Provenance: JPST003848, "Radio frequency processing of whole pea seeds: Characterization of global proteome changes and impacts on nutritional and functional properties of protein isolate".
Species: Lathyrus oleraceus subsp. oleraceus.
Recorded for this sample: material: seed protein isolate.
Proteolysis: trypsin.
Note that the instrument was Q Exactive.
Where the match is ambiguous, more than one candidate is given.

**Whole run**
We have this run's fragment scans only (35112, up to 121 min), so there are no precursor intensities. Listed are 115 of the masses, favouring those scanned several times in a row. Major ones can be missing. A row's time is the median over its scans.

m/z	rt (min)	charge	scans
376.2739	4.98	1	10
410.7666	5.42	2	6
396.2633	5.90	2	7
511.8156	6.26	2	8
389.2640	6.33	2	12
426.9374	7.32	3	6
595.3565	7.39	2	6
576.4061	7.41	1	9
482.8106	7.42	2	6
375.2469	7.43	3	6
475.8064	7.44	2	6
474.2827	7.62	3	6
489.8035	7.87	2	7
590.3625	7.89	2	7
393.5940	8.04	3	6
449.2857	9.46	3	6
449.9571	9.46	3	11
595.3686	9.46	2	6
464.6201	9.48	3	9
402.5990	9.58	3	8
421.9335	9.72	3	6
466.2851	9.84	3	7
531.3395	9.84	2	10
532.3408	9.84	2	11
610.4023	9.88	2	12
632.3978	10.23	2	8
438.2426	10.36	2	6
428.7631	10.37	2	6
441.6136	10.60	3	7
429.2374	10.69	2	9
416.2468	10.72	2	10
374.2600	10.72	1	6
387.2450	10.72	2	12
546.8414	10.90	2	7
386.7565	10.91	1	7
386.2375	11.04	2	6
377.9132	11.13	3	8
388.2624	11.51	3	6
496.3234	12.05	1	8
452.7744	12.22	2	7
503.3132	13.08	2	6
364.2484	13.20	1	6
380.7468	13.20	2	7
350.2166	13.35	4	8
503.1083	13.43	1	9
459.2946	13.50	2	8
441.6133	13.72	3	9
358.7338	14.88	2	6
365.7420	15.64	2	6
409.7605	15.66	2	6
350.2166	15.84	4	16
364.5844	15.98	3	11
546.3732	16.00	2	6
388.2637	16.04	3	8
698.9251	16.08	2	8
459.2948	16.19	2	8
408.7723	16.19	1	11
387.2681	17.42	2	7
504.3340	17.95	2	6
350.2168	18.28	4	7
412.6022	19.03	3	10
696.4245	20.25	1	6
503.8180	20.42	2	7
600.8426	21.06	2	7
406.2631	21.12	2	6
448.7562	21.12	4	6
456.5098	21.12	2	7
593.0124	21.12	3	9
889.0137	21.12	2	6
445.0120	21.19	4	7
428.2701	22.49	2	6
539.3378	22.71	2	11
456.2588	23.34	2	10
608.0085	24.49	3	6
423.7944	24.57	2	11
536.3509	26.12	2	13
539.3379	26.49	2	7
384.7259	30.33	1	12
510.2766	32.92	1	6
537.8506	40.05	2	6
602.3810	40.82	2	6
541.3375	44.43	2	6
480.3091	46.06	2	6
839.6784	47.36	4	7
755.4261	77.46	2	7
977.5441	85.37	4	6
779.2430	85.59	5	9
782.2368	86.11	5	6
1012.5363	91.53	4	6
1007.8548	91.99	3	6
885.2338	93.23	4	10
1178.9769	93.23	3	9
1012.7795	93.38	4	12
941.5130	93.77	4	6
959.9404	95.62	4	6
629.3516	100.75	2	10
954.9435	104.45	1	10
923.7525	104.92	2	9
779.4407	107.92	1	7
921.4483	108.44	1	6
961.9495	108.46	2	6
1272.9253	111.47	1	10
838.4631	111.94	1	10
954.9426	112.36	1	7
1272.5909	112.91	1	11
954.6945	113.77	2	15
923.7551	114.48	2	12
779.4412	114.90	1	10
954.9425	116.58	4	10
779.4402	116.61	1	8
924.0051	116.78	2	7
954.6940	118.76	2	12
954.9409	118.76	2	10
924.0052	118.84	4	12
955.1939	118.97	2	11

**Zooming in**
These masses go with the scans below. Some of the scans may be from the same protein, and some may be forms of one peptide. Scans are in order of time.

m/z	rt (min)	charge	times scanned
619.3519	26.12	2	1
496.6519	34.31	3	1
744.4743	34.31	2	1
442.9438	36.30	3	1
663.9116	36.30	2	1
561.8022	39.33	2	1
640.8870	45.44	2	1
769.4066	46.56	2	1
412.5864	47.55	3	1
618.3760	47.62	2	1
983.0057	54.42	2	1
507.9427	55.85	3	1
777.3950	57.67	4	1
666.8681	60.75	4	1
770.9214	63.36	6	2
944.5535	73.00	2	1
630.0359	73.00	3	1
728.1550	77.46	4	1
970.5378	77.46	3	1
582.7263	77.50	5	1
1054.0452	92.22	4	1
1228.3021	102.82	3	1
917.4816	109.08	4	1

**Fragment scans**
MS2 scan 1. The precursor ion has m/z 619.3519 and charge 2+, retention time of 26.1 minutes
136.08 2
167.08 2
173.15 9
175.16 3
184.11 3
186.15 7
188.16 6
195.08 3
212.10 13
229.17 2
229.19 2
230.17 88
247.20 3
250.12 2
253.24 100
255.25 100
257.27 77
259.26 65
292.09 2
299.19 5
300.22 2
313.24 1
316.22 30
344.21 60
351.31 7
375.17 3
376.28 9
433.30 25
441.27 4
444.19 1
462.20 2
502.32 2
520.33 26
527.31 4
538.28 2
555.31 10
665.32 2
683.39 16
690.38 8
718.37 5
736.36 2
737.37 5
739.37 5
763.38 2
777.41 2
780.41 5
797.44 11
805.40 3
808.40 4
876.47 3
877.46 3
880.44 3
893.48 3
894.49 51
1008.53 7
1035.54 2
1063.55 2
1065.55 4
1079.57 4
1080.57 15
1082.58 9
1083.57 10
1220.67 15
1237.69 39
Candidate: [TMT6plex]-NPNYSGK[TMT6plex] 99%
From: Calreticulin (KIW84_064128, A0A9D4WAS3)
Marked peaks:
136.08 2 Y immonium
167.08 2 ?
173.15 9 ?
175.16 3 ?
184.11 3 ?
186.15 7 ?
188.16 6 ?
195.08 3 ?
212.10 13 ?
229.17 2 ?
229.19 2 ?
230.17 88 cleaved tag
247.20 3 ?
250.12 2 ?
253.24 100 ?
255.25 100 ?
257.27 77 ?
259.26 65 ?
292.09 2 ?
299.19 5 ?
300.22 2 ?
313.24 1 ?
316.22 30 a1
344.21 60 b1
351.31 7 ?
375.17 3 internal PNY
376.28 9 y1
433.30 25 y2
441.27 4 b2
444.19 1 ?
462.20 2 internal PNYS
502.32 2 y3-H2O
520.33 26 y3
527.31 4 a3
538.28 2 b3-NH3
555.31 10 b3
665.32 2 ?
683.39 16 y4
690.38 8 a4
718.37 5 b4
736.36 2 ?
737.37 5 ?
739.37 5 ?
763.38 2 ?
777.41 2 a5
780.41 5 y5-NH3
797.44 11 y5
805.40 3 b5
808.40 4 ?
876.47 3 y6-H2O
877.46 3 y6-NH3
880.44 3 ?
893.48 3 ?
894.49 51 y6
1008.53 7 ?
1035.54 2 ?
1063.55 2 ?
1065.55 4 ?
1079.57 4 ?
1080.57 15 ?
1082.58 9 ?
1083.57 10 ?
1220.67 15 ?
1237.69 39 precursor

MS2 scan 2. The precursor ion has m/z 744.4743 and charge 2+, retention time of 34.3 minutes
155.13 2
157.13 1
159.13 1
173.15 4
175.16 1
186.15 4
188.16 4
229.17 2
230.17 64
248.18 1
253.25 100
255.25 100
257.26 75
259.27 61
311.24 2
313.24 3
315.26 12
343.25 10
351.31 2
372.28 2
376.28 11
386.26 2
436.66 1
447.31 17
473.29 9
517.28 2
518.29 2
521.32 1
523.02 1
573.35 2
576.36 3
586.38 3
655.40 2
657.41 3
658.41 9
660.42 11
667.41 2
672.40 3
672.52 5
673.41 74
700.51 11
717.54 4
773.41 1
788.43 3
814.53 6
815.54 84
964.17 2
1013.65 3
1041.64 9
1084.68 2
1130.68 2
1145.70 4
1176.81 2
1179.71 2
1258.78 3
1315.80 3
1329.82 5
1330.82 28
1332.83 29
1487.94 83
Candidate: [TMT6plex]-IK[TMT6plex]DPEAK[TMT6plex] 99%
From: Calreticulin (KIW84_064128, A0A9D4WAS3)
Marked peaks:
155.13 2 ?
157.13 1 ?
159.13 1 ?
173.15 4 ?
175.16 1 ?
186.15 4 ?
188.16 4 ?
229.17 2 ?
230.17 64 cleaved tag
248.18 1 ?
253.25 100 ?
255.25 100 ?
257.26 75 ?
259.27 61 ?
311.24 2 ?
313.24 3 ?
315.26 12 a1
343.25 10 b1
351.31 2 ?
372.28 2 ?
376.28 11 y1
386.26 2 ?
436.66 1 ?
447.31 17 y2
473.29 9 ?
517.28 2 ?
518.29 2 ?
521.32 1 b5++
523.02 1 ?
573.35 2 y6++
576.36 3 y3
586.38 3 ?
655.40 2 y4-H2O
657.41 3 ?
658.41 9 ?
660.42 11 ?
667.41 2 ?
672.40 3 ?
672.52 5 a2
673.41 74 y4
700.51 11 b2
717.54 4 ?
773.41 1 ?
788.43 3 y5
814.53 6 ?
815.54 84 b3
964.17 2 ?
1013.65 3 a5
1041.64 9 b5
1084.68 2 ?
1130.68 2 ?
1145.70 4 y6
1176.81 2 ?
1179.71 2 ?
1258.78 3 ?
1315.80 3 ?
1329.82 5 ?
1330.82 28 ?
1332.83 29 ?
1487.94 83 precursor

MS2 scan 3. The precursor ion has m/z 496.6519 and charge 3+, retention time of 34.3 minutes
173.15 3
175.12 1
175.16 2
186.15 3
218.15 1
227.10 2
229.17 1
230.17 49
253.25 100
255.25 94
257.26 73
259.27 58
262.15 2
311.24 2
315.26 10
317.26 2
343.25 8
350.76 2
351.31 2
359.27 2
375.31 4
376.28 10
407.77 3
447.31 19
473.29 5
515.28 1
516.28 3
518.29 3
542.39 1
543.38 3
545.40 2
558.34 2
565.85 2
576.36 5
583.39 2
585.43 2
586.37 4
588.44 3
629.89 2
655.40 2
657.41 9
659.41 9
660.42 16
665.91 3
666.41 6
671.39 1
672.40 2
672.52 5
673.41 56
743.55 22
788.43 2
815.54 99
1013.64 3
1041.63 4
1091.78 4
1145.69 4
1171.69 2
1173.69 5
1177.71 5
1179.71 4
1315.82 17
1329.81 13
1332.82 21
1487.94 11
The same neutral mass as scan 2, at another charge and at about the same time. Recurring here: that scan's b3, b5, y1, y2, y3, y4, y5 and y6.
Candidate: [TMT6plex]-IK[TMT6plex]DPEAK[TMT6plex] 99%
From: Calreticulin (KIW84_064128, A0A9D4WAS3)
Marked peaks:
173.15 3 ?
175.12 1 ?
175.16 2 ?
186.15 3 ?
218.15 1 ?
227.10 2 ?
229.17 1 ?
230.17 49 cleaved tag
253.25 100 ?
255.25 94 ?
257.26 73 ?
259.27 58 ?
262.15 2 ?
311.24 2 ?
315.26 10 a1
317.26 2 ?
343.25 8 b1
350.76 2 b2++
351.31 2 ?
359.27 2 ?
375.31 4 ?
376.28 10 y1
407.77 3 ?
447.31 19 y2
473.29 5 ?
515.28 1 ?
516.28 3 ?
518.29 3 ?
542.39 1 ?
543.38 3 ?
545.40 2 ?
558.34 2 y3-H2O
565.85 2 ?
576.36 5 y3
583.39 2 ?
585.43 2 ?
586.37 4 ?
588.44 3 ?
629.89 2 ?
655.40 2 y4-H2O
657.41 9 ?
659.41 9 ?
660.42 16 ?
665.91 3 ?
666.41 6 ?
671.39 1 ?
672.40 2 ?
672.52 5 a2
673.41 56 y4
743.55 22 ?
788.43 2 y5
815.54 99 b3
1013.64 3 a5
1041.63 4 b5
1091.78 4 ?
1145.69 4 y6
1171.69 2 ?
1173.69 5 ?
1177.71 5 ?
1179.71 4 ?
1315.82 17 ?
1329.81 13 ?
1332.82 21 ?
1487.94 11 precursor

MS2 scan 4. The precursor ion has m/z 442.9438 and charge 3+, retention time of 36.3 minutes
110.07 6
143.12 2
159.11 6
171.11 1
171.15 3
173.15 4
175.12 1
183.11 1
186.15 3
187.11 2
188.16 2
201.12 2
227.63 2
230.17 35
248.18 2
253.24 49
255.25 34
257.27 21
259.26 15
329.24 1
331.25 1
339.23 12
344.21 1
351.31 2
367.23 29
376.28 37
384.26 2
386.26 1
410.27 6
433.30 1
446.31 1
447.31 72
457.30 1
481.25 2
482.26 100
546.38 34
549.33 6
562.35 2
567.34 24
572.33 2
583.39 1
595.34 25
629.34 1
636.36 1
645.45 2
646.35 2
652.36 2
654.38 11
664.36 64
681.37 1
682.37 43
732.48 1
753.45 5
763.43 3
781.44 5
Candidate: [TMT6plex]-HDLSVVAK[TMT6plex] 99%
From: Protein FATTY ACID EXPORT 3, chloroplastic (KIW84_033921, A0A9D4XY60)
Marked peaks:
110.07 6 H immonium
143.12 2 internal VA-CO
159.11 6 internal SV-CO
171.11 1 internal VA
171.15 3 ?
173.15 4 ?
175.12 1 ?
183.11 1 internal LS-H2O
186.15 3 ?
187.11 2 internal SV
188.16 2 ?
201.12 2 internal LS
227.63 2 ?
230.17 35 cleaved tag
248.18 2 ?
253.24 49 ?
255.25 34 ?
257.27 21 ?
259.26 15 ?
329.24 1 ?
331.25 1 ?
339.23 12 a1
344.21 1 ?
351.31 2 ?
367.23 29 b1
376.28 37 y1
384.26 2 ?
386.26 1 ?
410.27 6 ?
433.30 1 ?
446.31 1 ?
447.31 72 y2
457.30 1 ?
481.25 2 ?
482.26 100 b2
546.38 34 y3
549.33 6 ?
562.35 2 ?
567.34 24 a3
572.33 2 ?
583.39 1 ?
595.34 25 b3
629.34 1 ?
636.36 1 ?
645.45 2 y4
646.35 2 ?
652.36 2 ?
654.38 11 a4
664.36 64 b4-H2O
681.37 1 ?
682.37 43 b4
732.48 1 y5
753.45 5 a5
763.43 3 b5-H2O
781.44 5 b5

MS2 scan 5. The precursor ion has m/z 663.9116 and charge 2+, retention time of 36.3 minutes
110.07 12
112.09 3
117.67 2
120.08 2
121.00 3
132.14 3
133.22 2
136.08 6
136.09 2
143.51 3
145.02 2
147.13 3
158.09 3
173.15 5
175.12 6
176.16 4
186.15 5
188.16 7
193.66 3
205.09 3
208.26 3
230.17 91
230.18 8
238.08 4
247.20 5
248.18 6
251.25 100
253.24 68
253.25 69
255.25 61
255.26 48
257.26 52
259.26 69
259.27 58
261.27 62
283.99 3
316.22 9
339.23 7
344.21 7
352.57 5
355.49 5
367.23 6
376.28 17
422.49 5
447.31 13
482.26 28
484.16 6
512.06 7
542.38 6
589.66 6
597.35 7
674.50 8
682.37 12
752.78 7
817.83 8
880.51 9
The same neutral mass as scan 4, in a different charge state and at about the same time. The peaks in common include scan 4's b1, b2, b4, y1 and y2.
Candidate: [TMT6plex]-HDLSVVAK[TMT6plex] 90%
From: Protein FATTY ACID EXPORT 3, chloroplastic (KIW84_033921, A0A9D4XY60)
Marked peaks:
110.07 12 H immonium
112.09 3 ?
117.67 2 ?
120.08 2 ?
121.00 3 ?
132.14 3 ?
133.22 2 ?
136.08 6 ?
136.09 2 ?
143.51 3 ?
145.02 2 ?
147.13 3 ?
158.09 3 ?
173.15 5 ?
175.12 6 ?
176.16 4 ?
186.15 5 ?
188.16 7 ?
193.66 3 ?
205.09 3 ?
208.26 3 ?
230.17 91 cleaved tag
230.18 8 ?
238.08 4 ?
247.20 5 ?
248.18 6 ?
251.25 100 ?
253.24 68 ?
253.25 69 ?
255.25 61 ?
255.26 48 ?
257.26 52 ?
259.26 69 ?
259.27 58 ?
261.27 62 ?
283.99 3 ?
316.22 9 ?
339.23 7 a1
344.21 7 ?
352.57 5 ?
355.49 5 ?
367.23 6 b1
376.28 17 y1
422.49 5 ?
447.31 13 y2
482.26 28 b2
484.16 6 ?
512.06 7 ?
542.38 6 ?
589.66 6 ?
597.35 7 ?
674.50 8 ?
682.37 12 b4
752.78 7 ?
817.83 8 ?
880.51 9 b6

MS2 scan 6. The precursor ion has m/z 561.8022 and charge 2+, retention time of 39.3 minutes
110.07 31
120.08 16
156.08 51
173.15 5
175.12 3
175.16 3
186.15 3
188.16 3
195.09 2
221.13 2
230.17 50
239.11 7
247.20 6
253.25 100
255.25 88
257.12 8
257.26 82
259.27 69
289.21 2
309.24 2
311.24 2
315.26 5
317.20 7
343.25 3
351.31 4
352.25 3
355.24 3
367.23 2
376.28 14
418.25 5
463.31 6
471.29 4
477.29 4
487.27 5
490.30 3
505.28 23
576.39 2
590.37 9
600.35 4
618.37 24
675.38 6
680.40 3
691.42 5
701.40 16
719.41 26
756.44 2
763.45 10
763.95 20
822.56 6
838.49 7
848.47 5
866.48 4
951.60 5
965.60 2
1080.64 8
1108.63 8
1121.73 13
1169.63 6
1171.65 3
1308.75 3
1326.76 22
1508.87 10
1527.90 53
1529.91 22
Candidate: [TMT6plex]-STSLTFTH 99%
From: Stress-response A/B barrel domain-containing protein (KIW84_040625, A0A9D4X7K7)
Marked peaks:
110.07 31 H immonium
120.08 16 F immonium
156.08 51 y1
173.15 5 ?
175.12 3 ?
175.16 3 ?
186.15 3 ?
188.16 3 ?
195.09 2 ?
221.13 2 ?
230.17 50 cleaved tag
239.11 7 y2-H2O
247.20 6 ?
253.25 100 ?
255.25 88 ?
257.12 8 y2
257.26 82 ?
259.27 69 ?
289.21 2 a1
309.24 2 ?
311.24 2 ?
315.26 5 ?
317.20 7 b1
343.25 3 ?
351.31 4 ?
352.25 3 ?
355.24 3 ?
367.23 2 ?
376.28 14 ?
418.25 5 b2
463.31 6 ?
471.29 4 ?
477.29 4 a3
487.27 5 b3-H2O
490.30 3 ?
505.28 23 b3
576.39 2 ?
590.37 9 a4
600.35 4 b4-H2O
618.37 24 b4
675.38 6 ?
680.40 3 ?
691.42 5 a5
701.40 16 b5-H2O
719.41 26 b5
756.44 2 ?
763.45 10 ?
763.95 20 ?
822.56 6 ?
838.49 7 a6
848.47 5 b6-H2O
866.48 4 b6
951.60 5 ?
965.60 2 ?
1080.64 8 ?
1108.63 8 ?
1121.73 13 ?
1169.63 6 ?
1171.65 3 ?
1308.75 3 ?
1326.76 22 ?
1508.87 10 ?
1527.90 53 ?
1529.91 22 ?

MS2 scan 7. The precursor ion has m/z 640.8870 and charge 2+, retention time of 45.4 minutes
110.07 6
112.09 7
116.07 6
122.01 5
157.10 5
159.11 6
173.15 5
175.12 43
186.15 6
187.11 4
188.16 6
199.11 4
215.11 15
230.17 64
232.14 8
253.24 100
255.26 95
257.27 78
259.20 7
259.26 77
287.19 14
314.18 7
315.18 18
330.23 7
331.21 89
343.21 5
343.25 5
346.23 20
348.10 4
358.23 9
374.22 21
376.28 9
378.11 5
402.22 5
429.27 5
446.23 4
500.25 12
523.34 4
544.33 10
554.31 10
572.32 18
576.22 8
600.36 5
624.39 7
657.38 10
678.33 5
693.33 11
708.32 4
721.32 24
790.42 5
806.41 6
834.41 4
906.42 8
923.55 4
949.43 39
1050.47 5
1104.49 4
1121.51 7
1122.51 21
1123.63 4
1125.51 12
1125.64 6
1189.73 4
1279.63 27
Candidate: [TMT6plex]-QALDTFK[TMT6plex] 90%
From: Protein FATTY ACID EXPORT 3, chloroplastic (KIW84_033921, A0A9D4XY60)
Marked peaks:
110.07 6 ?
112.09 7 ?
116.07 6 ?
122.01 5 ?
157.10 5 ?
159.11 6 ?
173.15 5 ?
175.12 43 ?
186.15 6 ?
187.11 4 ?
188.16 6 ?
199.11 4 ?
215.11 15 ?
230.17 64 cleaved tag
232.14 8 ?
253.24 100 ?
255.26 95 ?
257.27 78 ?
259.20 7 ?
259.26 77 ?
287.19 14 ?
314.18 7 ?
315.18 18 ?
330.23 7 a1
331.21 89 ?
343.21 5 ?
343.25 5 ?
346.23 20 ?
348.10 4 ?
358.23 9 b1
374.22 21 ?
376.28 9 y1
378.11 5 ?
402.22 5 ?
429.27 5 b2
446.23 4 ?
500.25 12 ?
523.34 4 y2
544.33 10 ?
554.31 10 ?
572.32 18 ?
576.22 8 ?
600.36 5 ?
624.39 7 y3
657.38 10 b4
678.33 5 ?
693.33 11 ?
708.32 4 ?
721.32 24 ?
790.42 5 ?
806.41 6 ?
834.41 4 ?
906.42 8 ?
923.55 4 y6
949.43 39 ?
1050.47 5 ?
1104.49 4 ?
1121.51 7 ?
1122.51 21 ?
1123.63 4 ?
1125.51 12 ?
1125.64 6 ?
1189.73 4 ?
1279.63 27 ?

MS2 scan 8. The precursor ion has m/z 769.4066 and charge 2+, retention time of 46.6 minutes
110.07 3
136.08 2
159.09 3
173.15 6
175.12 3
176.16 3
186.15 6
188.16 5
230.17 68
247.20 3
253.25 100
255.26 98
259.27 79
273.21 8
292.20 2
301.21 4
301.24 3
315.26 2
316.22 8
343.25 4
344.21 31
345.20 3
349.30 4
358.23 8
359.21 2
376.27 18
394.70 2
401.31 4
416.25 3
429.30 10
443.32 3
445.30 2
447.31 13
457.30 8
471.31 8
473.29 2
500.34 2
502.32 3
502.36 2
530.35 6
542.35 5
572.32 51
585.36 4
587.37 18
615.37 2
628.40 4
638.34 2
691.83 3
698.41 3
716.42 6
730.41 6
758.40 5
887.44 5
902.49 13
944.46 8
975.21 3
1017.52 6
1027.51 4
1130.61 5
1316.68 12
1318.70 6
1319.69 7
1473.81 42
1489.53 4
Candidate: [TMT6plex]-NIDWEGM[Oxidation]AK[TMT6plex] 99%
From: ATP synthase subunit d, mitochondrial (KIW84_065019, A0A9D4WDD3)
Marked peaks:
110.07 3 ?
136.08 2 ?
159.09 3 W immonium
173.15 6 ?
175.12 3 ?
176.16 3 ?
186.15 6 ?
188.16 5 ?
230.17 68 cleaved tag
247.20 3 ?
253.25 100 ?
255.26 98 ?
259.27 79 ?
273.21 8 ?
292.20 2 ?
301.21 4 ?
301.24 3 ?
315.26 2 ?
316.22 8 a1
343.25 4 ?
344.21 31 b1
345.20 3 ?
349.30 4 ?
358.23 8 ?
359.21 2 ?
376.27 18 y1
394.70 2 ?
401.31 4 ?
416.25 3 ?
429.30 10 a2
443.32 3 ?
445.30 2 ?
447.31 13 y2
457.30 8 b2
471.31 8 ?
473.29 2 ?
500.34 2 ?
502.32 3 ?
502.36 2 ?
530.35 6 y3-CH4SO
542.35 5 ?
572.32 51 b3
585.36 4 ?
587.37 18 y4-CH4SO
615.37 2 ?
628.40 4 ?
638.34 2 ?
691.83 3 ?
698.41 3 ?
716.42 6 y5-CH4SO
730.41 6 a4
758.40 5 b4
887.44 5 b5
902.49 13 y6-CH4SO
944.46 8 b6
975.21 3 ?
1017.52 6 y7-CH4SO
1027.51 4 b7-CH4SO
1130.61 5 y8-CH4SO
1316.68 12 ?
1318.70 6 ?
1319.69 7 ?
1473.81 42 ?
1489.53 4 ?

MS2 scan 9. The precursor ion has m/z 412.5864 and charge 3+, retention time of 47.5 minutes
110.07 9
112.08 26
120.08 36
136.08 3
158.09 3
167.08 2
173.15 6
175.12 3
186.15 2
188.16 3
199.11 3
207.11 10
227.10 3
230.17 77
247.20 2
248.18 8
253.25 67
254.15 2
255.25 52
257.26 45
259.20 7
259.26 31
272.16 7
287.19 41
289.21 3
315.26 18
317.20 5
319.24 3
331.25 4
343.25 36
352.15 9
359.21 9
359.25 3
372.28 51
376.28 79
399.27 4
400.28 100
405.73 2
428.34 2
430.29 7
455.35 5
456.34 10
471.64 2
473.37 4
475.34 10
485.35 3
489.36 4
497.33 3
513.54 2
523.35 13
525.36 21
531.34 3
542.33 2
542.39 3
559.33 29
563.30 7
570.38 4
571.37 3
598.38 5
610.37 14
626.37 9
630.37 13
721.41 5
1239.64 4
Candidate: [TMT6plex]-GIPESFK[TMT6plex] 99%
From: Stress-response A/B barrel domain-containing protein (KIW84_040625, A0A9D4X7K7)
Marked peaks:
110.07 9 ?
112.08 26 ?
120.08 36 F immonium
136.08 3 ?
158.09 3 ?
167.08 2 ?
173.15 6 ?
175.12 3 ?
186.15 2 ?
188.16 3 ?
199.11 3 ?
207.11 10 ?
227.10 3 ?
230.17 77 cleaved tag
247.20 2 ?
248.18 8 ?
253.25 67 ?
254.15 2 ?
255.25 52 ?
257.26 45 ?
259.20 7 a1
259.26 31 ?
272.16 7 ?
287.19 41 b1
289.21 3 ?
315.26 18 ?
317.20 5 ?
319.24 3 ?
331.25 4 ?
343.25 36 ?
352.15 9 ?
359.21 9 ?
359.25 3 y1-NH3
372.28 51 a2
376.28 79 y1
399.27 4 ?
400.28 100 b2
405.73 2 ?
428.34 2 ?
430.29 7 ?
455.35 5 ?
456.34 10 ?
471.64 2 ?
473.37 4 ?
475.34 10 ?
485.35 3 ?
489.36 4 ?
497.33 3 b3
513.54 2 ?
523.35 13 y2
525.36 21 ?
531.34 3 ?
542.33 2 ?
542.39 3 ?
559.33 29 ?
563.30 7 ?
570.38 4 ?
571.37 3 ?
598.38 5 a4
610.37 14 y3
626.37 9 b4
630.37 13 ?
721.41 5 y4-H2O
1239.64 4 ?

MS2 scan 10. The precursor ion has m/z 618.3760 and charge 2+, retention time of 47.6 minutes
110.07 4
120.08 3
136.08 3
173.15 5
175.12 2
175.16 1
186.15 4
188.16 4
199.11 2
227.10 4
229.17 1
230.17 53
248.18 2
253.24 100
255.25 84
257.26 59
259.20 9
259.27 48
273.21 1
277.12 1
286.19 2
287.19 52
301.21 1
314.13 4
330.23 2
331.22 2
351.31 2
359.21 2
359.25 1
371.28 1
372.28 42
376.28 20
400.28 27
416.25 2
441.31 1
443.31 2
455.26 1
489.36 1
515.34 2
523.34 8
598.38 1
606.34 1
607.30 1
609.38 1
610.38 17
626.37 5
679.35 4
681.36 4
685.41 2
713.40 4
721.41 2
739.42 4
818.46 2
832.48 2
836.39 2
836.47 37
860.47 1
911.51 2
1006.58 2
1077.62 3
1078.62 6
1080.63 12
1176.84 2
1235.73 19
Same neutral mass as scan 9, at another charge and at about the same time. Shared peaks include that scan's b1, b2, b4, y1, y2 and y3.
Candidate: [TMT6plex]-GIPESFK[TMT6plex] 99%
From: Stress-response A/B barrel domain-containing protein (KIW84_040625, A0A9D4X7K7)
Marked peaks:
110.07 4 ?
120.08 3 F immonium
136.08 3 ?
173.15 5 ?
175.12 2 ?
175.16 1 ?
186.15 4 ?
188.16 4 ?
199.11 2 ?
227.10 4 ?
229.17 1 ?
230.17 53 cleaved tag
248.18 2 ?
253.24 100 ?
255.25 84 ?
257.26 59 ?
259.20 9 a1
259.27 48 ?
273.21 1 ?
277.12 1 ?
286.19 2 ?
287.19 52 b1
301.21 1 ?
314.13 4 internal PES
330.23 2 ?
331.22 2 ?
351.31 2 ?
359.21 2 ?
359.25 1 y1-NH3
371.28 1 ?
372.28 42 a2
376.28 20 y1
400.28 27 b2
416.25 2 ?
441.31 1 ?
443.31 2 ?
455.26 1 ?
489.36 1 ?
515.34 2 ?
523.34 8 y2
598.38 1 a4
606.34 1 ?
607.30 1 ?
609.38 1 ?
610.38 17 y3
626.37 5 b4
679.35 4 ?
681.36 4 ?
685.41 2 a5
713.40 4 b5
721.41 2 y4-H2O
739.42 4 y4
818.46 2 y5-H2O
832.48 2 a6
836.39 2 ?
836.47 37 y5
860.47 1 b6
911.51 2 ?
1006.58 2 ?
1077.62 3 ?
1078.62 6 ?
1080.63 12 ?
1176.84 2 ?
1235.73 19 ?

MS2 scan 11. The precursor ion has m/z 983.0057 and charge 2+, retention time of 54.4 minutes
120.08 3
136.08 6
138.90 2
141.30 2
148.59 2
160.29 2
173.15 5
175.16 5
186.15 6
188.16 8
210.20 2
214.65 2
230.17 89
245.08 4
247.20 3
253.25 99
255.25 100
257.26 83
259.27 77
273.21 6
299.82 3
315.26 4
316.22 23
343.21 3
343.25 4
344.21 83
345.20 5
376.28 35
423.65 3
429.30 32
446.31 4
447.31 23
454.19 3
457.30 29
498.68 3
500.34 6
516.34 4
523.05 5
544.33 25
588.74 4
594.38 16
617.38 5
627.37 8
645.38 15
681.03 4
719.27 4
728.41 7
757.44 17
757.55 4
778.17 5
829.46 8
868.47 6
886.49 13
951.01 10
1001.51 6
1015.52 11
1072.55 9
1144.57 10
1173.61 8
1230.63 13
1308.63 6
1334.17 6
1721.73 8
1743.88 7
Candidate: [TMT6plex]-NISTM[Oxidation]TADEYFAK[TMT6plex] 99%
From: ATP synthase subunit d, mitochondrial (KIW84_065019, A0A9D4WDD3)
Marked peaks:
120.08 3 F immonium
136.08 6 Y immonium
138.90 2 ?
141.30 2 ?
148.59 2 ?
160.29 2 ?
173.15 5 ?
175.16 5 ?
186.15 6 ?
188.16 8 ?
210.20 2 ?
214.65 2 ?
230.17 89 cleaved tag
245.08 4 ?
247.20 3 ?
253.25 99 ?
255.25 100 ?
257.26 83 ?
259.27 77 ?
273.21 6 ?
299.82 3 ?
315.26 4 ?
316.22 23 a1
343.21 3 ?
343.25 4 ?
344.21 83 b1
345.20 5 ?
376.28 35 y1
423.65 3 ?
429.30 32 a2
446.31 4 ?
447.31 23 y2
454.19 3 ?
457.30 29 b2
498.68 3 ?
500.34 6 ?
516.34 4 a3
523.05 5 ?
544.33 25 b3
588.74 4 ?
594.38 16 y3
617.38 5 a4
627.37 8 b4-H2O
645.38 15 b4
681.03 4 ?
719.27 4 ?
728.41 7 b5-CH4SO
757.44 17 y4
757.55 4 ?
778.17 5 ?
829.46 8 b6-CH4SO
868.47 6 y5-H2O
886.49 13 y5
951.01 10 precursor-CH4SO++
1001.51 6 y6
1015.52 11 b8-CH4SO
1072.55 9 y7
1144.57 10 b9-CH4SO
1173.61 8 y8
1230.63 13 ?
1308.63 6 ?
1334.17 6 ?
1721.73 8 ?
1743.88 7 ?

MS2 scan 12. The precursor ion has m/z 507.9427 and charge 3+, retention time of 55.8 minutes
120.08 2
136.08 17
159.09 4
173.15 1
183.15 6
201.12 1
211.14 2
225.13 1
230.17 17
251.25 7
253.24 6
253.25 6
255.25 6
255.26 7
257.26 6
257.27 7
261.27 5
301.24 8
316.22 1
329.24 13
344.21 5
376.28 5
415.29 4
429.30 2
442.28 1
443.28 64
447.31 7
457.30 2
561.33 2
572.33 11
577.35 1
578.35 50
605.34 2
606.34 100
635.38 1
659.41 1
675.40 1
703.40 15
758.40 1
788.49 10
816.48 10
Compared with scan 8, the neutral mass is about 15.99 Da lighter. Recurring here: that scan's b1, b2, b3, b4, y1 and y2.
Candidate: [TMT6plex]-NIDWEGMAK[TMT6plex] 99%
From: ATP synthase subunit d, mitochondrial (KIW84_065019, A0A9D4WDD3)
Marked peaks:
120.08 2 ?
136.08 17 ?
159.09 4 W immonium
173.15 1 ?
183.15 6 ?
201.12 1 ?
211.14 2 ?
225.13 1 ?
230.17 17 cleaved tag
251.25 7 ?
253.24 6 ?
253.25 6 ?
255.25 6 ?
255.26 7 ?
257.26 6 ?
257.27 7 ?
261.27 5 ?
301.24 8 ?
316.22 1 a1
329.24 13 ?
344.21 5 b1
376.28 5 y1
415.29 4 ?
429.30 2 a2
442.28 1 ?
443.28 64 ?
447.31 7 y2
457.30 2 b2
561.33 2 y3-NH3
572.33 11 b3
577.35 1 ?
578.35 50 y3
605.34 2 ?
606.34 100 ?
635.38 1 y4
659.41 1 ?
675.40 1 ?
703.40 15 ?
758.40 1 b4
788.49 10 ?
816.48 10 ?

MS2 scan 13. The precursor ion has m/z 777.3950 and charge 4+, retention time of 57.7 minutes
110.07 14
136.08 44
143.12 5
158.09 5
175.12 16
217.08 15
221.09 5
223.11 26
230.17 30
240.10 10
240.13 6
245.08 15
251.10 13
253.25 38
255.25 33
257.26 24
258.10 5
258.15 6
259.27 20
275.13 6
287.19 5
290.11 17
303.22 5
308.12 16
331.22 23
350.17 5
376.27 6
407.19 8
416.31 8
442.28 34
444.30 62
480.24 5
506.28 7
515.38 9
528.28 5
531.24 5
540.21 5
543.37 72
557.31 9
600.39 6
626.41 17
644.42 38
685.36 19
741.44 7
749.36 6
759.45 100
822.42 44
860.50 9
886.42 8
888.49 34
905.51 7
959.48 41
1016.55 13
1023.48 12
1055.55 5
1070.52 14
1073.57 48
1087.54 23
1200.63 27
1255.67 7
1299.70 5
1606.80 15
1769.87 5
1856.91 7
Candidate: [TMT6plex]-TLVTDEQGLSYGSYVLQHHQDALM[Oxidation]R 99%
From: Caffeic acid 3-O-methyltransferase (KIW84_010055, A0A9D4YJV1)
Marked peaks:
110.07 14 H immonium
136.08 44 Y immonium
143.12 5 ?
158.09 5 y1-NH3
175.12 16 y1
217.08 15 internal TD
221.09 5 ?
223.11 26 internal SY-CO
230.17 30 cleaved tag
240.10 10 ?
240.13 6 ?
245.08 15 internal DE
251.10 13 internal SY
253.25 38 ?
255.25 33 ?
257.26 24 ?
258.10 5 ?
258.15 6 ?
259.27 20 ?
275.13 6 internal HH
287.19 5 ?
290.11 17 internal SYG-H2O
303.22 5 a1
308.12 16 internal SYG
331.22 23 b1
350.17 5 internal SYV
376.27 6 ?
407.19 8 internal GSYV
416.31 8 a2
442.28 34 y4-CH4SO
444.30 62 b2
480.24 5 ?
506.28 7 y4
515.38 9 a3
528.28 5 ?
531.24 5 internal QHHQ
540.21 5 ?
543.37 72 b3
557.31 9 y5-CH4SO
600.39 6 ?
626.41 17 b4-H2O
644.42 38 b4
685.36 19 y6-CH4SO
741.44 7 b5-H2O
749.36 6 y6
759.45 100 b5
822.42 44 y7-CH4SO
860.50 9 a6
886.42 8 y7
888.49 34 b6
905.51 7 ?
959.48 41 y8-CH4SO
1016.55 13 b7
1023.48 12 y8
1055.55 5 b8-H2O
1070.52 14 ?
1073.57 48 b8
1087.54 23 y9-CH4SO
1200.63 27 y10-CH4SO
1255.67 7 b10-H2O
1299.70 5 y11-CH4SO
1606.80 15 y14-CH4SO
1769.87 5 y15-CH4SO
1856.91 7 y16-CH4SO

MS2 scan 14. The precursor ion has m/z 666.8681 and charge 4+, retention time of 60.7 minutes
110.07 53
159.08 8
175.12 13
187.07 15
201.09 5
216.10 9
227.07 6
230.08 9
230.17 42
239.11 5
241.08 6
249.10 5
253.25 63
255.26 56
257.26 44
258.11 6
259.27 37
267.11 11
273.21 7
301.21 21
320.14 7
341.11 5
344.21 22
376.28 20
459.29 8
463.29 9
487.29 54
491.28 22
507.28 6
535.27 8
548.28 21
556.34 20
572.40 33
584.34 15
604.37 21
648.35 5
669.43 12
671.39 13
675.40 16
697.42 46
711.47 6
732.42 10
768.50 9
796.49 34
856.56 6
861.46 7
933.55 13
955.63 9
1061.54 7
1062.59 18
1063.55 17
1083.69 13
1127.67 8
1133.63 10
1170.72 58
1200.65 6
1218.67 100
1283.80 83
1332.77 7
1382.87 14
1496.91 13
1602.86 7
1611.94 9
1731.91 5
Candidate: [TMT6plex]-AWPLVHEAVVDPSK[TMT6plex]EPFER 99%
From: Caffeic acid 3-O-methyltransferase (KIW84_010055, A0A9D4YJV1)
Marked peaks:
110.07 53 H immonium
159.08 8 ?
175.12 13 y1
187.07 15 ?
201.09 5 ?
216.10 9 ?
227.07 6 ?
230.08 9 ?
230.17 42 cleaved tag
239.11 5 ?
241.08 6 ?
249.10 5 ?
253.25 63 ?
255.26 56 ?
257.26 44 ?
258.11 6 ?
259.27 37 ?
267.11 11 ?
273.21 7 a1
301.21 21 b1
320.14 7 ?
341.11 5 ?
344.21 22 ?
376.28 20 ?
459.29 8 a2
463.29 9 ?
487.29 54 b2
491.28 22 ?
507.28 6 ?
535.27 8 ?
548.28 21 y4
556.34 20 a3
572.40 33 ?
584.34 15 b3
604.37 21 ?
648.35 5 ?
669.43 12 a4
671.39 13 internal PSK[TMT6plex]E
675.40 16 ?
697.42 46 b4
711.47 6 ?
732.42 10 ?
768.50 9 a5
796.49 34 b5
856.56 6 ?
861.46 7 ?
933.55 13 b6
955.63 9 ?
1061.54 7 ?
1062.59 18 b7
1063.55 17 ?
1083.69 13 ?
1127.67 8 ?
1133.63 10 b8
1170.72 58 ?
1200.65 6 y8-H2O
1218.67 100 y8
1283.80 83 ?
1332.77 7 ?
1382.87 14 ?
1496.91 13 ?
1602.86 7 y12
1611.94 9 ?
1731.91 5 y13

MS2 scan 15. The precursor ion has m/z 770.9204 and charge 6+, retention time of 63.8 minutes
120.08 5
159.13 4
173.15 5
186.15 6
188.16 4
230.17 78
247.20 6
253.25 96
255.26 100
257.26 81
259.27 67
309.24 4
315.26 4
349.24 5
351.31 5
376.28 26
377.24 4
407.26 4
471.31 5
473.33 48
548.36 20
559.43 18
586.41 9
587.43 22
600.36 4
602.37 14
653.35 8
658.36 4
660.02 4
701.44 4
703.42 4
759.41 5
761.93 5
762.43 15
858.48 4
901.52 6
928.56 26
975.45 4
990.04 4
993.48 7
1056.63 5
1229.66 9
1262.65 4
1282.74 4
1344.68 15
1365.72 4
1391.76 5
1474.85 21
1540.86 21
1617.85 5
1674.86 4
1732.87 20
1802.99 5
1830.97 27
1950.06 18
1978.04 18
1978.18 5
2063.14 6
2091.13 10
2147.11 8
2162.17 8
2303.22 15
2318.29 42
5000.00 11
Candidate: [TMT6plex]-K[TMT6plex]PEDWDDK[TMT6plex]EFIPDPEDK[TMT6plex]K[TMT6plex]PEGYDDIPK[TMT6plex] 99%
From: Calreticulin (KIW84_064128, A0A9D4WAS3)
Marked peaks:
120.08 5 F immonium
159.13 4 ?
173.15 5 ?
186.15 6 ?
188.16 4 ?
230.17 78 cleaved tag
247.20 6 ?
253.25 96 ?
255.26 100 ?
257.26 81 ?
259.27 67 ?
309.24 4 ?
315.26 4 ?
349.24 5 ?
351.31 5 ?
376.28 26 y1
377.24 4 ?
407.26 4 b3++
471.31 5 ?
473.33 48 y2
548.36 20 ?
559.43 18 a1
586.41 9 y3
587.43 22 b1
600.36 4 ?
602.37 14 ?
653.35 8 ?
658.36 4 ?
660.02 4 b10+++
701.44 4 y4
703.42 4 ?
759.41 5 ?
761.93 5 ?
762.43 15 ?
858.48 4 ?
901.52 6 ?
928.56 26 b4
975.45 4 ?
990.04 4 ?
993.48 7 ?
1056.63 5 ?
1229.66 9 b6
1262.65 4 y9
1282.74 4 ?
1344.68 15 b7
1365.72 4 ?
1391.76 5 ?
1474.85 21 ?
1540.86 21 ?
1617.85 5 ?
1674.86 4 ?
1732.87 20 ?
1802.99 5 a9
1830.97 27 b9
1950.06 18 a10
1978.04 18 b10
1978.18 5 ?
2063.14 6 a11
2091.13 10 b11
2147.11 8 ?
2162.17 8 ?
2303.22 15 b13
2318.29 42 y14
5000.00 11 ?

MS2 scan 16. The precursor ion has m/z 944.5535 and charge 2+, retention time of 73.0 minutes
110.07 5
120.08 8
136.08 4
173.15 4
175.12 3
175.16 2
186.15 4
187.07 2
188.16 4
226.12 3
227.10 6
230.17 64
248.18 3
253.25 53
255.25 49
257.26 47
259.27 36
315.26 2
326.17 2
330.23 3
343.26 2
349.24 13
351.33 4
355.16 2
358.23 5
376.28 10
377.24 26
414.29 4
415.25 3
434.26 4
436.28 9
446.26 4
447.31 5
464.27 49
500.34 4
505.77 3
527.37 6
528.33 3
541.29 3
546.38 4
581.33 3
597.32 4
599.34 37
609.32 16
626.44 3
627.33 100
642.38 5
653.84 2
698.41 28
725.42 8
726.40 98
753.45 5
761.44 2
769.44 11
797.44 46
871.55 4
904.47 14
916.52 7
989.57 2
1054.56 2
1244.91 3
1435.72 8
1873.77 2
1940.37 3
Candidate: [TMT6plex]-QGLNFDLPEVVAK[TMT6plex] 90%
From: Caffeic acid 3-O-methyltransferase (KIW84_010055, A0A9D4YJV1)
Marked peaks:
110.07 5 ?
120.08 8 F immonium
136.08 4 ?
173.15 4 ?
175.12 3 ?
175.16 2 ?
186.15 4 ?
187.07 2 ?
188.16 4 ?
226.12 3 ?
227.10 6 ?
230.17 64 cleaved tag
248.18 3 ?
253.25 53 ?
255.25 49 ?
257.26 47 ?
259.27 36 ?
315.26 2 ?
326.17 2 ?
330.23 3 a1
343.26 2 ?
349.24 13 ?
351.33 4 ?
355.16 2 ?
358.23 5 b1
376.28 10 y1
377.24 26 ?
414.29 4 ?
415.25 3 b2
434.26 4 ?
436.28 9 y6++
446.26 4 ?
447.31 5 y2
464.27 49 ?
500.34 4 a3
505.77 3 ?
527.37 6 ?
528.33 3 b3
541.29 3 ?
546.38 4 y3
581.33 3 ?
597.32 4 ?
599.34 37 ?
609.32 16 ?
626.44 3 ?
627.33 100 ?
642.38 5 b4
653.84 2 ?
698.41 28 ?
725.42 8 ?
726.40 98 ?
753.45 5 ?
761.44 2 ?
769.44 11 ?
797.44 46 ?
871.55 4 y6
904.47 14 b6
916.52 7 ?
989.57 2 ?
1054.56 2 ?
1244.91 3 ?
1435.72 8 ?
1873.77 2 ?
1940.37 3 ?

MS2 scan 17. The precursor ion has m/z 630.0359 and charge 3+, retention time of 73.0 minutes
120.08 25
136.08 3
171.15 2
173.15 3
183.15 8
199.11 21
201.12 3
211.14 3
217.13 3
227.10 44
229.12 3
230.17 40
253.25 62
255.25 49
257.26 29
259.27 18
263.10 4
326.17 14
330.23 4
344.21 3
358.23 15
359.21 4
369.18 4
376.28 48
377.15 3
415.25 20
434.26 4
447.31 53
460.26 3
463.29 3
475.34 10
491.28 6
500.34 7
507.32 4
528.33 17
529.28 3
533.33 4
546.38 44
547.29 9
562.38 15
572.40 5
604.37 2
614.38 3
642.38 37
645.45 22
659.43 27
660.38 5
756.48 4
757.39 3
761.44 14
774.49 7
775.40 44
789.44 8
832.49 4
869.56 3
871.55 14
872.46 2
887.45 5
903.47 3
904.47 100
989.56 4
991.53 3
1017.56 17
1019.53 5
Same neutral mass as scan 16, in a different charge state and at about the same time. The peaks in common include scan 16's b2, b3, b4, b6, y1, y2, y3 and y6.
Candidate: [TMT6plex]-QGLNFDLPEVVAK[TMT6plex] 99%
From: Caffeic acid 3-O-methyltransferase (KIW84_010055, A0A9D4YJV1)
Marked peaks:
120.08 25 F immonium
136.08 3 ?
171.15 2 ?
173.15 3 ?
183.15 8 internal LP-CO
199.11 21 internal PE-CO
201.12 3 internal DL-CO
211.14 3 internal LP
217.13 3 ?
227.10 44 internal PE
229.12 3 internal DL
230.17 40 cleaved tag
253.25 62 ?
255.25 49 ?
257.26 29 ?
259.27 18 ?
263.10 4 internal FD
326.17 14 internal DLP
330.23 4 a1
344.21 3 ?
358.23 15 b1
359.21 4 ?
369.18 4 ?
376.28 48 y1
377.15 3 internal NFD
415.25 20 b2
434.26 4 ?
447.31 53 y2
460.26 3 ?
463.29 3 ?
475.34 10 ?
491.28 6 ?
500.34 7 a3
507.32 4 ?
528.33 17 b3
529.28 3 ?
533.33 4 ?
546.38 44 y3
547.29 9 ?
562.38 15 ?
572.40 5 ?
604.37 2 ?
614.38 3 a4
642.38 37 b4
645.45 22 y4
659.43 27 ?
660.38 5 ?
756.48 4 y5-H2O
757.39 3 ?
761.44 14 ?
774.49 7 y5
775.40 44 ?
789.44 8 b5
832.49 4 ?
869.56 3 ?
871.55 14 y6
872.46 2 ?
887.45 5 b6-NH3
903.47 3 ?
904.47 100 b6
989.56 4 a7
991.53 3 ?
1017.56 17 b7
1019.53 5 ?

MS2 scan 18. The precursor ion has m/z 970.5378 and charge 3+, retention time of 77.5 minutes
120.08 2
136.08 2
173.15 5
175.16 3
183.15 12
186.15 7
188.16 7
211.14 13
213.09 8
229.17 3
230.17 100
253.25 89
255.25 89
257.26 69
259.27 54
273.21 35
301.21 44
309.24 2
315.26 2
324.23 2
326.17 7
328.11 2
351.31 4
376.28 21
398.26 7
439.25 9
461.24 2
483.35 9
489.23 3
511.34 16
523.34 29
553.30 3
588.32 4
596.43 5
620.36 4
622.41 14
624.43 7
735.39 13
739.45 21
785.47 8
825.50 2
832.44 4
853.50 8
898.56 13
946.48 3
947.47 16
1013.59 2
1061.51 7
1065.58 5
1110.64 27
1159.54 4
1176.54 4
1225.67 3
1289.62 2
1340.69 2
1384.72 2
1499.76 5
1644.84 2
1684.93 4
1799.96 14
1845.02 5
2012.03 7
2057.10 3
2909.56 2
Candidate: [TMT6plex]-APLIDNPDFK[TMT6plex]DDPDLYVFK[TMT6plex] 99%
From: Calreticulin (KIW84_064128, A0A9D4WAS3)
Marked peaks:
120.08 2 F immonium
136.08 2 Y immonium
173.15 5 ?
175.16 3 ?
183.15 12 ?
186.15 7 ?
188.16 7 ?
211.14 13 ?
213.09 8 ?
229.17 3 ?
230.17 100 cleaved tag
253.25 89 ?
255.25 89 ?
257.26 69 ?
259.27 54 ?
273.21 35 a1
301.21 44 b1
309.24 2 ?
315.26 2 ?
324.23 2 internal PLI
326.17 7 internal PDL
328.11 2 internal DDP
351.31 4 ?
376.28 21 y1
398.26 7 b2
439.25 9 internal PLID
461.24 2 ?
483.35 9 a3
489.23 3 internal PDLY
511.34 16 b3
523.34 29 y2
553.30 3 internal PLIDN
588.32 4 internal K[TMT6plex]DD
596.43 5 a4
620.36 4 internal DFK[TMT6plex]
622.41 14 y3
624.43 7 b4
735.39 13 internal DFK[TMT6plex]D
739.45 21 b5
785.47 8 y4
825.50 2 a6
832.44 4 internal PDFK[TMT6plex]D
853.50 8 b6
898.56 13 y5
946.48 3 ?
947.47 16 internal PDFK[TMT6plex]DD
1013.59 2 y6
1061.51 7 ?
1065.58 5 b8
1110.64 27 y7
1159.54 4 ?
1176.54 4 ?
1225.67 3 y8
1289.62 2 ?
1340.69 2 y9
1384.72 2 ?
1499.76 5 ?
1644.84 2 ?
1684.93 4 b11
1799.96 14 b12
1845.02 5 y11
2012.03 7 b14
2057.10 3 y13
2909.56 2 ?

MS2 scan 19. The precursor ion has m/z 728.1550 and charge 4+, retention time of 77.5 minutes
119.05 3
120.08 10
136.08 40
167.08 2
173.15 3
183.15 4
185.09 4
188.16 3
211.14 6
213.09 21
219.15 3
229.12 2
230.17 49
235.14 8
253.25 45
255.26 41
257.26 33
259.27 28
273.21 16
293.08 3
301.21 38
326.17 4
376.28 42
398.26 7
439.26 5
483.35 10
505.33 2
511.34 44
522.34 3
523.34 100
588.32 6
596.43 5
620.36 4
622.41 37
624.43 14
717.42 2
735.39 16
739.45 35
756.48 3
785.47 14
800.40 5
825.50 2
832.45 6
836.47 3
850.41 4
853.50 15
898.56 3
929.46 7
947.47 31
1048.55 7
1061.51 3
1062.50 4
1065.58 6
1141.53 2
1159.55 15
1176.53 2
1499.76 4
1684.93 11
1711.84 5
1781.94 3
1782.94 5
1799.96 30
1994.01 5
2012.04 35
The same neutral mass as scan 18, at another charge and at about the same time. Recurring here: scan 18's b11, b12, b14, y1, y2, y3, y4 and y5.
Candidate: [TMT6plex]-APLIDNPDFK[TMT6plex]DDPDLYVFK[TMT6plex] 99%
From: Calreticulin (KIW84_064128, A0A9D4WAS3)
Marked peaks:
119.05 3 ?
120.08 10 F immonium
136.08 40 Y immonium
167.08 2 ?
173.15 3 ?
183.15 4 internal PL-CO
185.09 4 internal PD-CO
188.16 3 ?
211.14 6 internal PL
213.09 21 internal PD
219.15 3 ?
229.12 2 internal ID
230.17 49 cleaved tag
235.14 8 ?
253.25 45 ?
255.26 41 ?
257.26 33 ?
259.27 28 ?
273.21 16 a1
293.08 3 ?
301.21 38 b1
326.17 4 internal PDL
376.28 42 y1
398.26 7 b2
439.26 5 internal PLID
483.35 10 a3
505.33 2 y2-H2O
511.34 44 b3
522.34 3 ?
523.34 100 y2
588.32 6 internal K[TMT6plex]DD
596.43 5 a4
620.36 4 internal DFK[TMT6plex]
622.41 37 y3
624.43 14 b4
717.42 2 ?
735.39 16 internal DFK[TMT6plex]D
739.45 35 b5
756.48 3 ?
785.47 14 y4
800.40 5 ?
825.50 2 a6
832.45 6 ?
836.47 3 b6-NH3
850.41 4 ?
853.50 15 b6
898.56 3 y5
929.46 7 ?
947.47 31 internal PDFK[TMT6plex]DD
1048.55 7 b8-NH3
1061.51 3 ?
1062.50 4 ?
1065.58 6 b8
1141.53 2 ?
1159.55 15 ?
1176.53 2 ?
1499.76 4 ?
1684.93 11 b11
1711.84 5 ?
1781.94 3 b12-H2O
1782.94 5 b12-NH3
1799.96 30 b12
1994.01 5 b14-H2O
2012.04 35 b14

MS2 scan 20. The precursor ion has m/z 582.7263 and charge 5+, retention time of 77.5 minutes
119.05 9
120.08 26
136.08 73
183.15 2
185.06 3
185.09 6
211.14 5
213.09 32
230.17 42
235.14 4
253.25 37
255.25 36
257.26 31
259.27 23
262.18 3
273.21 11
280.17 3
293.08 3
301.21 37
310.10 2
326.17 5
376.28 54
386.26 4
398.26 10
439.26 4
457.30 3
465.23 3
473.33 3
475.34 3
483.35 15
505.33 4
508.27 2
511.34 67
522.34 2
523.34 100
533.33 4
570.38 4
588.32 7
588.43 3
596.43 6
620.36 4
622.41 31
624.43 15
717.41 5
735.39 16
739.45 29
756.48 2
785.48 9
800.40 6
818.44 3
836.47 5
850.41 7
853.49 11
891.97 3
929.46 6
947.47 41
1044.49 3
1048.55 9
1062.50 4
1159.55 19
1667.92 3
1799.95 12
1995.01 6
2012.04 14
Same neutral mass as scan 18, in a different charge state and at about the same time. Shared peaks include that scan's b4, b5, b12, b14, y1, y2, y3 and y4.
Candidate: [TMT6plex]-APLIDNPDFK[TMT6plex]DDPDLYVFK[TMT6plex] 99%
From: Calreticulin (KIW84_064128, A0A9D4WAS3)
Marked peaks:
119.05 9 ?
120.08 26 F immonium
136.08 73 Y immonium
183.15 2 internal PL-CO
185.06 3 ?
185.09 6 internal PD-CO
211.14 5 internal PL
213.09 32 internal PD
230.17 42 cleaved tag
235.14 4 ?
253.25 37 ?
255.25 36 ?
257.26 31 ?
259.27 23 ?
262.18 3 y2++
273.21 11 a1
280.17 3 ?
293.08 3 ?
301.21 37 b1
310.10 2 ?
326.17 5 internal PDL
376.28 54 y1
386.26 4 ?
398.26 10 b2
439.26 4 internal PLID
457.30 3 ?
465.23 3 ?
473.33 3 ?
475.34 3 ?
483.35 15 a3
505.33 4 y2-H2O
508.27 2 ?
511.34 67 b3
522.34 2 ?
523.34 100 y2
533.33 4 ?
570.38 4 ?
588.32 7 internal K[TMT6plex]DD
588.43 3 ?
596.43 6 a4
620.36 4 internal DFK[TMT6plex]
622.41 31 y3
624.43 15 b4
717.41 5 internal PDFK[TMT6plex]
735.39 16 internal DFK[TMT6plex]D
739.45 29 b5
756.48 2 ?
785.48 9 y4
800.40 6 ?
818.44 3 ?
836.47 5 b6-NH3
850.41 7 ?
853.49 11 ?
891.97 3 b12-NH3++
929.46 6 ?
947.47 41 internal PDFK[TMT6plex]DD
1044.49 3 ?
1048.55 9 b8-NH3
1062.50 4 ?
1159.55 19 ?
1667.92 3 ?
1799.95 12 b12
1995.01 6 b14-NH3
2012.04 14 b14

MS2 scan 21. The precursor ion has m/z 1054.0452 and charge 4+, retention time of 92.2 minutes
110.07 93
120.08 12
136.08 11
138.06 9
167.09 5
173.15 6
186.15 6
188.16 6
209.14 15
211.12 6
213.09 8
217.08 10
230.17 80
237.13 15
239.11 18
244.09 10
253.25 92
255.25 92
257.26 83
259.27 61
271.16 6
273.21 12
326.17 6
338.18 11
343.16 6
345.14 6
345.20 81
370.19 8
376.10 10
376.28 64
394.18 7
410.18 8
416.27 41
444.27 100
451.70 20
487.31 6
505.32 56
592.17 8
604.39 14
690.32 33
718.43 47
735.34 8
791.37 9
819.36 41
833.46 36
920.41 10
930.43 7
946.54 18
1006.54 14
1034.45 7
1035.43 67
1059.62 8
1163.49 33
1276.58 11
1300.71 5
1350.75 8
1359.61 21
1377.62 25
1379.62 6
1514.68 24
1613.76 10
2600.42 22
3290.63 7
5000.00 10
Candidate: [+229.1629]-DVPC[+45.9877]ETDQLTHVYTFIIRPDATYSILIDNVEK[+229.1629] 90%
From: Calreticulin (KIW84_064128, A0A9D4WAS3)
Marked peaks:
110.07 93 H immonium
120.08 12 F immonium
136.08 11 Y immonium
138.06 9 ?
167.09 5 ?
173.15 6 ?
186.15 6 ?
188.16 6 ?
209.14 15 internal HV-CO
211.12 6 internal TH-CO
213.09 8 internal PD
217.08 10 internal TD
230.17 80 cleaved tag
237.13 15 internal HV
239.11 18 internal TH
244.09 10 internal DQ
253.25 92 ?
255.25 92 ?
257.26 83 ?
259.27 61 ?
271.16 6 ?
273.21 12 ?
326.17 6 ?
338.18 11 internal THV
343.16 6 internal IDN
345.14 6 internal TDQ
345.20 81 b1
370.19 8 ?
376.10 10 internal PC[+45.9877]E
376.28 64 y1
394.18 7 ?
410.18 8 ?
416.27 41 a2
444.27 100 b2
451.70 20 ?
487.31 6 y2-H2O
505.32 56 y2
592.17 8 internal PC[+45.9877]ETD
604.39 14 y3
690.32 33 b4
718.43 47 y4
735.34 8 ?
791.37 9 a5
819.36 41 b5
833.46 36 y5
920.41 10 b6
930.43 7 b14-H2O++
946.54 18 y6
1006.54 14 ?
1034.45 7 ?
1035.43 67 b7
1059.62 8 y7
1163.49 33 b8
1276.58 11 b9
1300.71 5 y20++
1350.75 8 ?
1359.61 21 b10-H2O
1377.62 25 b10
1379.62 6 ?
1514.68 24 b11
1613.76 10 b12
2600.42 22 y20
3290.63 7 ?
5000.00 10 ?

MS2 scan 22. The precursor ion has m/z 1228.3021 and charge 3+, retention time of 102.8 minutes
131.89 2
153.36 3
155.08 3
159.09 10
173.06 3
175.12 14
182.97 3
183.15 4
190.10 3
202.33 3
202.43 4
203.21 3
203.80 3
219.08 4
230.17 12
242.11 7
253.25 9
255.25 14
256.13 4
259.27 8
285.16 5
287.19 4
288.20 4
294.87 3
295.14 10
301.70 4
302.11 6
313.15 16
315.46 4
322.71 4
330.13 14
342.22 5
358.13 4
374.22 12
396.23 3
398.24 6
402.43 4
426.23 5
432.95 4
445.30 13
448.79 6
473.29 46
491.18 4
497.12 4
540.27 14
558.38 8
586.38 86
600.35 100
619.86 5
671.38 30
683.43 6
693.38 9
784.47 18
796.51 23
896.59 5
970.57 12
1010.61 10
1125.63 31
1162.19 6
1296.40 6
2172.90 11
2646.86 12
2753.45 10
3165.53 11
Candidate: [TMT6plex]-GSVLPIVDDIM[Oxidation]AVDWVADDVNGADSVLAPGSAIR 90%
From: Stress-response A/B barrel domain-containing protein (KIW84_040625, A0A9D4X7K7)
Marked peaks:
131.89 2 ?
153.36 3 ?
155.08 3 internal PG
159.09 10 W immonium
173.06 3 ?
175.12 14 y1
182.97 3 ?
183.15 4 ?
190.10 3 ?
202.33 3 ?
202.43 4 ?
203.21 3 ?
203.80 3 ?
219.08 4 internal M[Oxidation]A
230.17 12 cleaved tag
242.11 7 internal PGS
253.25 9 ?
255.25 14 ?
256.13 4 ?
259.27 8 ?
285.16 5 ?
287.19 4 b1
288.20 4 y2
294.87 3 ?
295.14 10 ?
301.70 4 ?
302.11 6 internal DW
313.15 16 internal APGS
315.46 4 ?
322.71 4 ?
330.13 14 internal VDD
342.22 5 y3-NH3
358.13 4 internal NGAD
374.22 12 b2
396.23 3 ?
398.24 6 ?
402.43 4 ?
426.23 5 internal PGSAI
432.95 4 ?
445.30 13 a3
448.79 6 ?
473.29 46 b3
491.18 4 internal DDIM[Oxidation]
497.12 4 ?
540.27 14 internal PIVDD
558.38 8 a4
586.38 86 b4
600.35 100 y6
619.86 5 ?
671.38 30 y7
683.43 6 b5
693.38 9 ?
784.47 18 y8
796.51 23 b6
896.59 5 ?
970.57 12 y10
1010.61 10 b8
1125.63 31 b9
1162.19 6 ?
1296.40 6 ?
2172.90 11 ?
2646.86 12 ?
2753.45 10 ?
3165.53 11 ?

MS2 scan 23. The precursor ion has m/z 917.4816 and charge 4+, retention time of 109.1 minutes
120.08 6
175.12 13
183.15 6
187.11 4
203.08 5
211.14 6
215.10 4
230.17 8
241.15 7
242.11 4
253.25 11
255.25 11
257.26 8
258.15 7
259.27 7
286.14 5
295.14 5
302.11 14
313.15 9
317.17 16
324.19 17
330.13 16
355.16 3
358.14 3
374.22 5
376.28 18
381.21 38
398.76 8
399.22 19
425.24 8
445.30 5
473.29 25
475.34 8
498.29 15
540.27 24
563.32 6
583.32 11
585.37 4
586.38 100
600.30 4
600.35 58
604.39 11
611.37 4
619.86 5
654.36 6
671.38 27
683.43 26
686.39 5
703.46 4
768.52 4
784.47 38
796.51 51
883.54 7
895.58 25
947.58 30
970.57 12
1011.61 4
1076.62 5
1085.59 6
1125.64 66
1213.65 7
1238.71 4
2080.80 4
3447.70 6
Relative to scan 22, this peptide measures about 15.99 Da lighter. Shared peaks include scan 22's b5, b6, b9, y1, y6, y7, y8 and y10.
Candidate: [TMT6plex]-GSVLPIVDDIMAVDWVADDVNGADSVLAPGSAIR 90%
From: Stress-response A/B barrel domain-containing protein (KIW84_040625, A0A9D4X7K7)
Marked peaks:
120.08 6 ?
175.12 13 y1
183.15 6 internal LP-CO
187.11 4 internal SV
203.08 5 ?
211.14 6 internal LP
215.10 4 internal VD
230.17 8 cleaved tag
241.15 7 ?
242.11 4 internal PGS
253.25 11 ?
255.25 11 ?
257.26 8 ?
258.15 7 ?
259.27 7 ?
286.14 5 internal AVD
295.14 5 ?
302.11 14 internal DW
313.15 9 internal APGS
317.17 16 ?
324.19 17 ?
330.13 16 internal VDD
355.16 3 ?
358.14 3 internal NGAD
374.22 5 b2
376.28 18 ?
381.21 38 ?
398.76 8 ?
399.22 19 ?
425.24 8 internal PIVD
445.30 5 a3
473.29 25 b3
475.34 8 ?
498.29 15 ?
540.27 24 internal PIVDD
563.32 6 ?
583.32 11 y6-NH3
585.37 4 ?
586.38 100 b4
600.30 4 ?
600.35 58 y6
604.39 11 ?
611.37 4 ?
619.86 5 ?
654.36 6 y7-NH3
671.38 27 y7
683.43 26 b5
686.39 5 ?
703.46 4 ?
768.52 4 a6
784.47 38 y8
796.51 51 b6
883.54 7 y9
895.58 25 b7
947.58 30 ?
970.57 12 y10
1011.61 4 ?
1076.62 5 ?
1085.59 6 y11
1125.64 66 b9
1213.65 7 y13
1238.71 4 b10
2080.80 4 ?
3447.70 6 ?

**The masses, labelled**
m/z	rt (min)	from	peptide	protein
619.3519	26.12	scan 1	[TMT6plex]-NPNYSGK[TMT6plex]	Calreticulin (A0A9D4WAS3)
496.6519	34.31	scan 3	[TMT6plex]-IK[TMT6plex]DPEAK[TMT6plex]	Calreticulin (A0A9D4WAS3)
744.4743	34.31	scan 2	[TMT6plex]-IK[TMT6plex]DPEAK[TMT6plex]	Calreticulin (A0A9D4WAS3)
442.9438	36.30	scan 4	[TMT6plex]-HDLSVVAK[TMT6plex]	Protein FATTY ACID EXPORT 3, chloroplastic (A0A9D4XY60)
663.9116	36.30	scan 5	[TMT6plex]-HDLSVVAK[TMT6plex]	Protein FATTY ACID EXPORT 3, chloroplastic (A0A9D4XY60)
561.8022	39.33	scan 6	[TMT6plex]-STSLTFTH	Stress-response A/B barrel domain-containing protein (A0A9D4X7K7)
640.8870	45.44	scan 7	[TMT6plex]-QALDTFK[TMT6plex]	Protein FATTY ACID EXPORT 3, chloroplastic (A0A9D4XY60)
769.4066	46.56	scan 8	[TMT6plex]-NIDWEGM[Oxidation]AK[TMT6plex]	ATP synthase subunit d, mitochondrial (A0A9D4WDD3)
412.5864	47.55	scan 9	[TMT6plex]-GIPESFK[TMT6plex]	Stress-response A/B barrel domain-containing protein (A0A9D4X7K7)
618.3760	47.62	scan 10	[TMT6plex]-GIPESFK[TMT6plex]	Stress-response A/B barrel domain-containing protein (A0A9D4X7K7)
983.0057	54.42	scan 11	[TMT6plex]-NISTM[Oxidation]TADEYFAK[TMT6plex]	ATP synthase subunit d, mitochondrial (A0A9D4WDD3)
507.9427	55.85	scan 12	[TMT6plex]-NIDWEGMAK[TMT6plex]	ATP synthase subunit d, mitochondrial (A0A9D4WDD3)
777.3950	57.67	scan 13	[TMT6plex]-TLVTDEQGLSYGSYVLQHHQDALM[Oxidation]R	Caffeic acid 3-O-methyltransferase (A0A9D4YJV1)
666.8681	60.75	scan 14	[TMT6plex]-AWPLVHEAVVDPSK[TMT6plex]EPFER	Caffeic acid 3-O-methyltransferase (A0A9D4YJV1)
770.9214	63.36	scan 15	[TMT6plex]-K[TMT6plex]PEDWDDK[TMT6plex]EFIPDPEDK[TMT6plex]K[TMT6plex]PEGYDDIPK[TMT6plex]	Calreticulin (A0A9D4WAS3)
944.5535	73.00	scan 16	[TMT6plex]-QGLNFDLPEVVAK[TMT6plex]	Caffeic acid 3-O-methyltransferase (A0A9D4YJV1)
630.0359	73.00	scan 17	[TMT6plex]-QGLNFDLPEVVAK[TMT6plex]	Caffeic acid 3-O-methyltransferase (A0A9D4YJV1)
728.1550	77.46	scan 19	[TMT6plex]-APLIDNPDFK[TMT6plex]DDPDLYVFK[TMT6plex]	Calreticulin (A0A9D4WAS3)
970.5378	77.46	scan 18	[TMT6plex]-APLIDNPDFK[TMT6plex]DDPDLYVFK[TMT6plex]	Calreticulin (A0A9D4WAS3)
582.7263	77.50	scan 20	[TMT6plex]-APLIDNPDFK[TMT6plex]DDPDLYVFK[TMT6plex]	Calreticulin (A0A9D4WAS3)
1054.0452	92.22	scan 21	[+229.1629]-DVPC[+45.9877]ETDQLTHVYTFIIRPDATYSILIDNVEK[+229.1629]	Calreticulin (A0A9D4WAS3)
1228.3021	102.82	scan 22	[TMT6plex]-GSVLPIVDDIM[Oxidation]AVDWVADDVNGADSVLAPGSAIR	Stress-response A/B barrel domain-containing protein (A0A9D4X7K7)
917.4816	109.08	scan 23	[TMT6plex]-GSVLPIVDDIMAVDWVADDVNGADSVLAPGSAIR	Stress-response A/B barrel domain-containing protein (A0A9D4X7K7)

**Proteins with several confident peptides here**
- Scans 1, 2, 3, 15, 18, 19, 20 and 21: 5 peptides of Calreticulin (KIW84_064128, A0A9D4WAS3). These scans cover residues 165-196, 213-246, 288-294 and 297-315 of its 419 residues.
- Scans 4, 5 and 7: 2 peptides of Protein FATTY ACID EXPORT 3, chloroplastic (KIW84_033921, A0A9D4XY60). These scans cover residues 93-99 and 140-147 of its 307 residues.
- Scans 6, 9, 10, 22 and 23: 3 peptides of Stress-response A/B barrel domain-containing protein (KIW84_040625, A0A9D4X7K7). These scans cover residues 94-101, 128-161 and 182-188 of its 263 residues.
- Scans 8, 11 and 12: 2 peptides of ATP synthase subunit d, mitochondrial (KIW84_065019, A0A9D4WDD3). These scans cover residues 18-26 and 137-149 of its 168 residues.
- Scans 13, 14, 16 and 17: 3 peptides of Caffeic acid 3-O-methyltransferase (KIW84_010055, A0A9D4YJV1). These scans cover residues 101-144 and 215-227 of its 353 residues.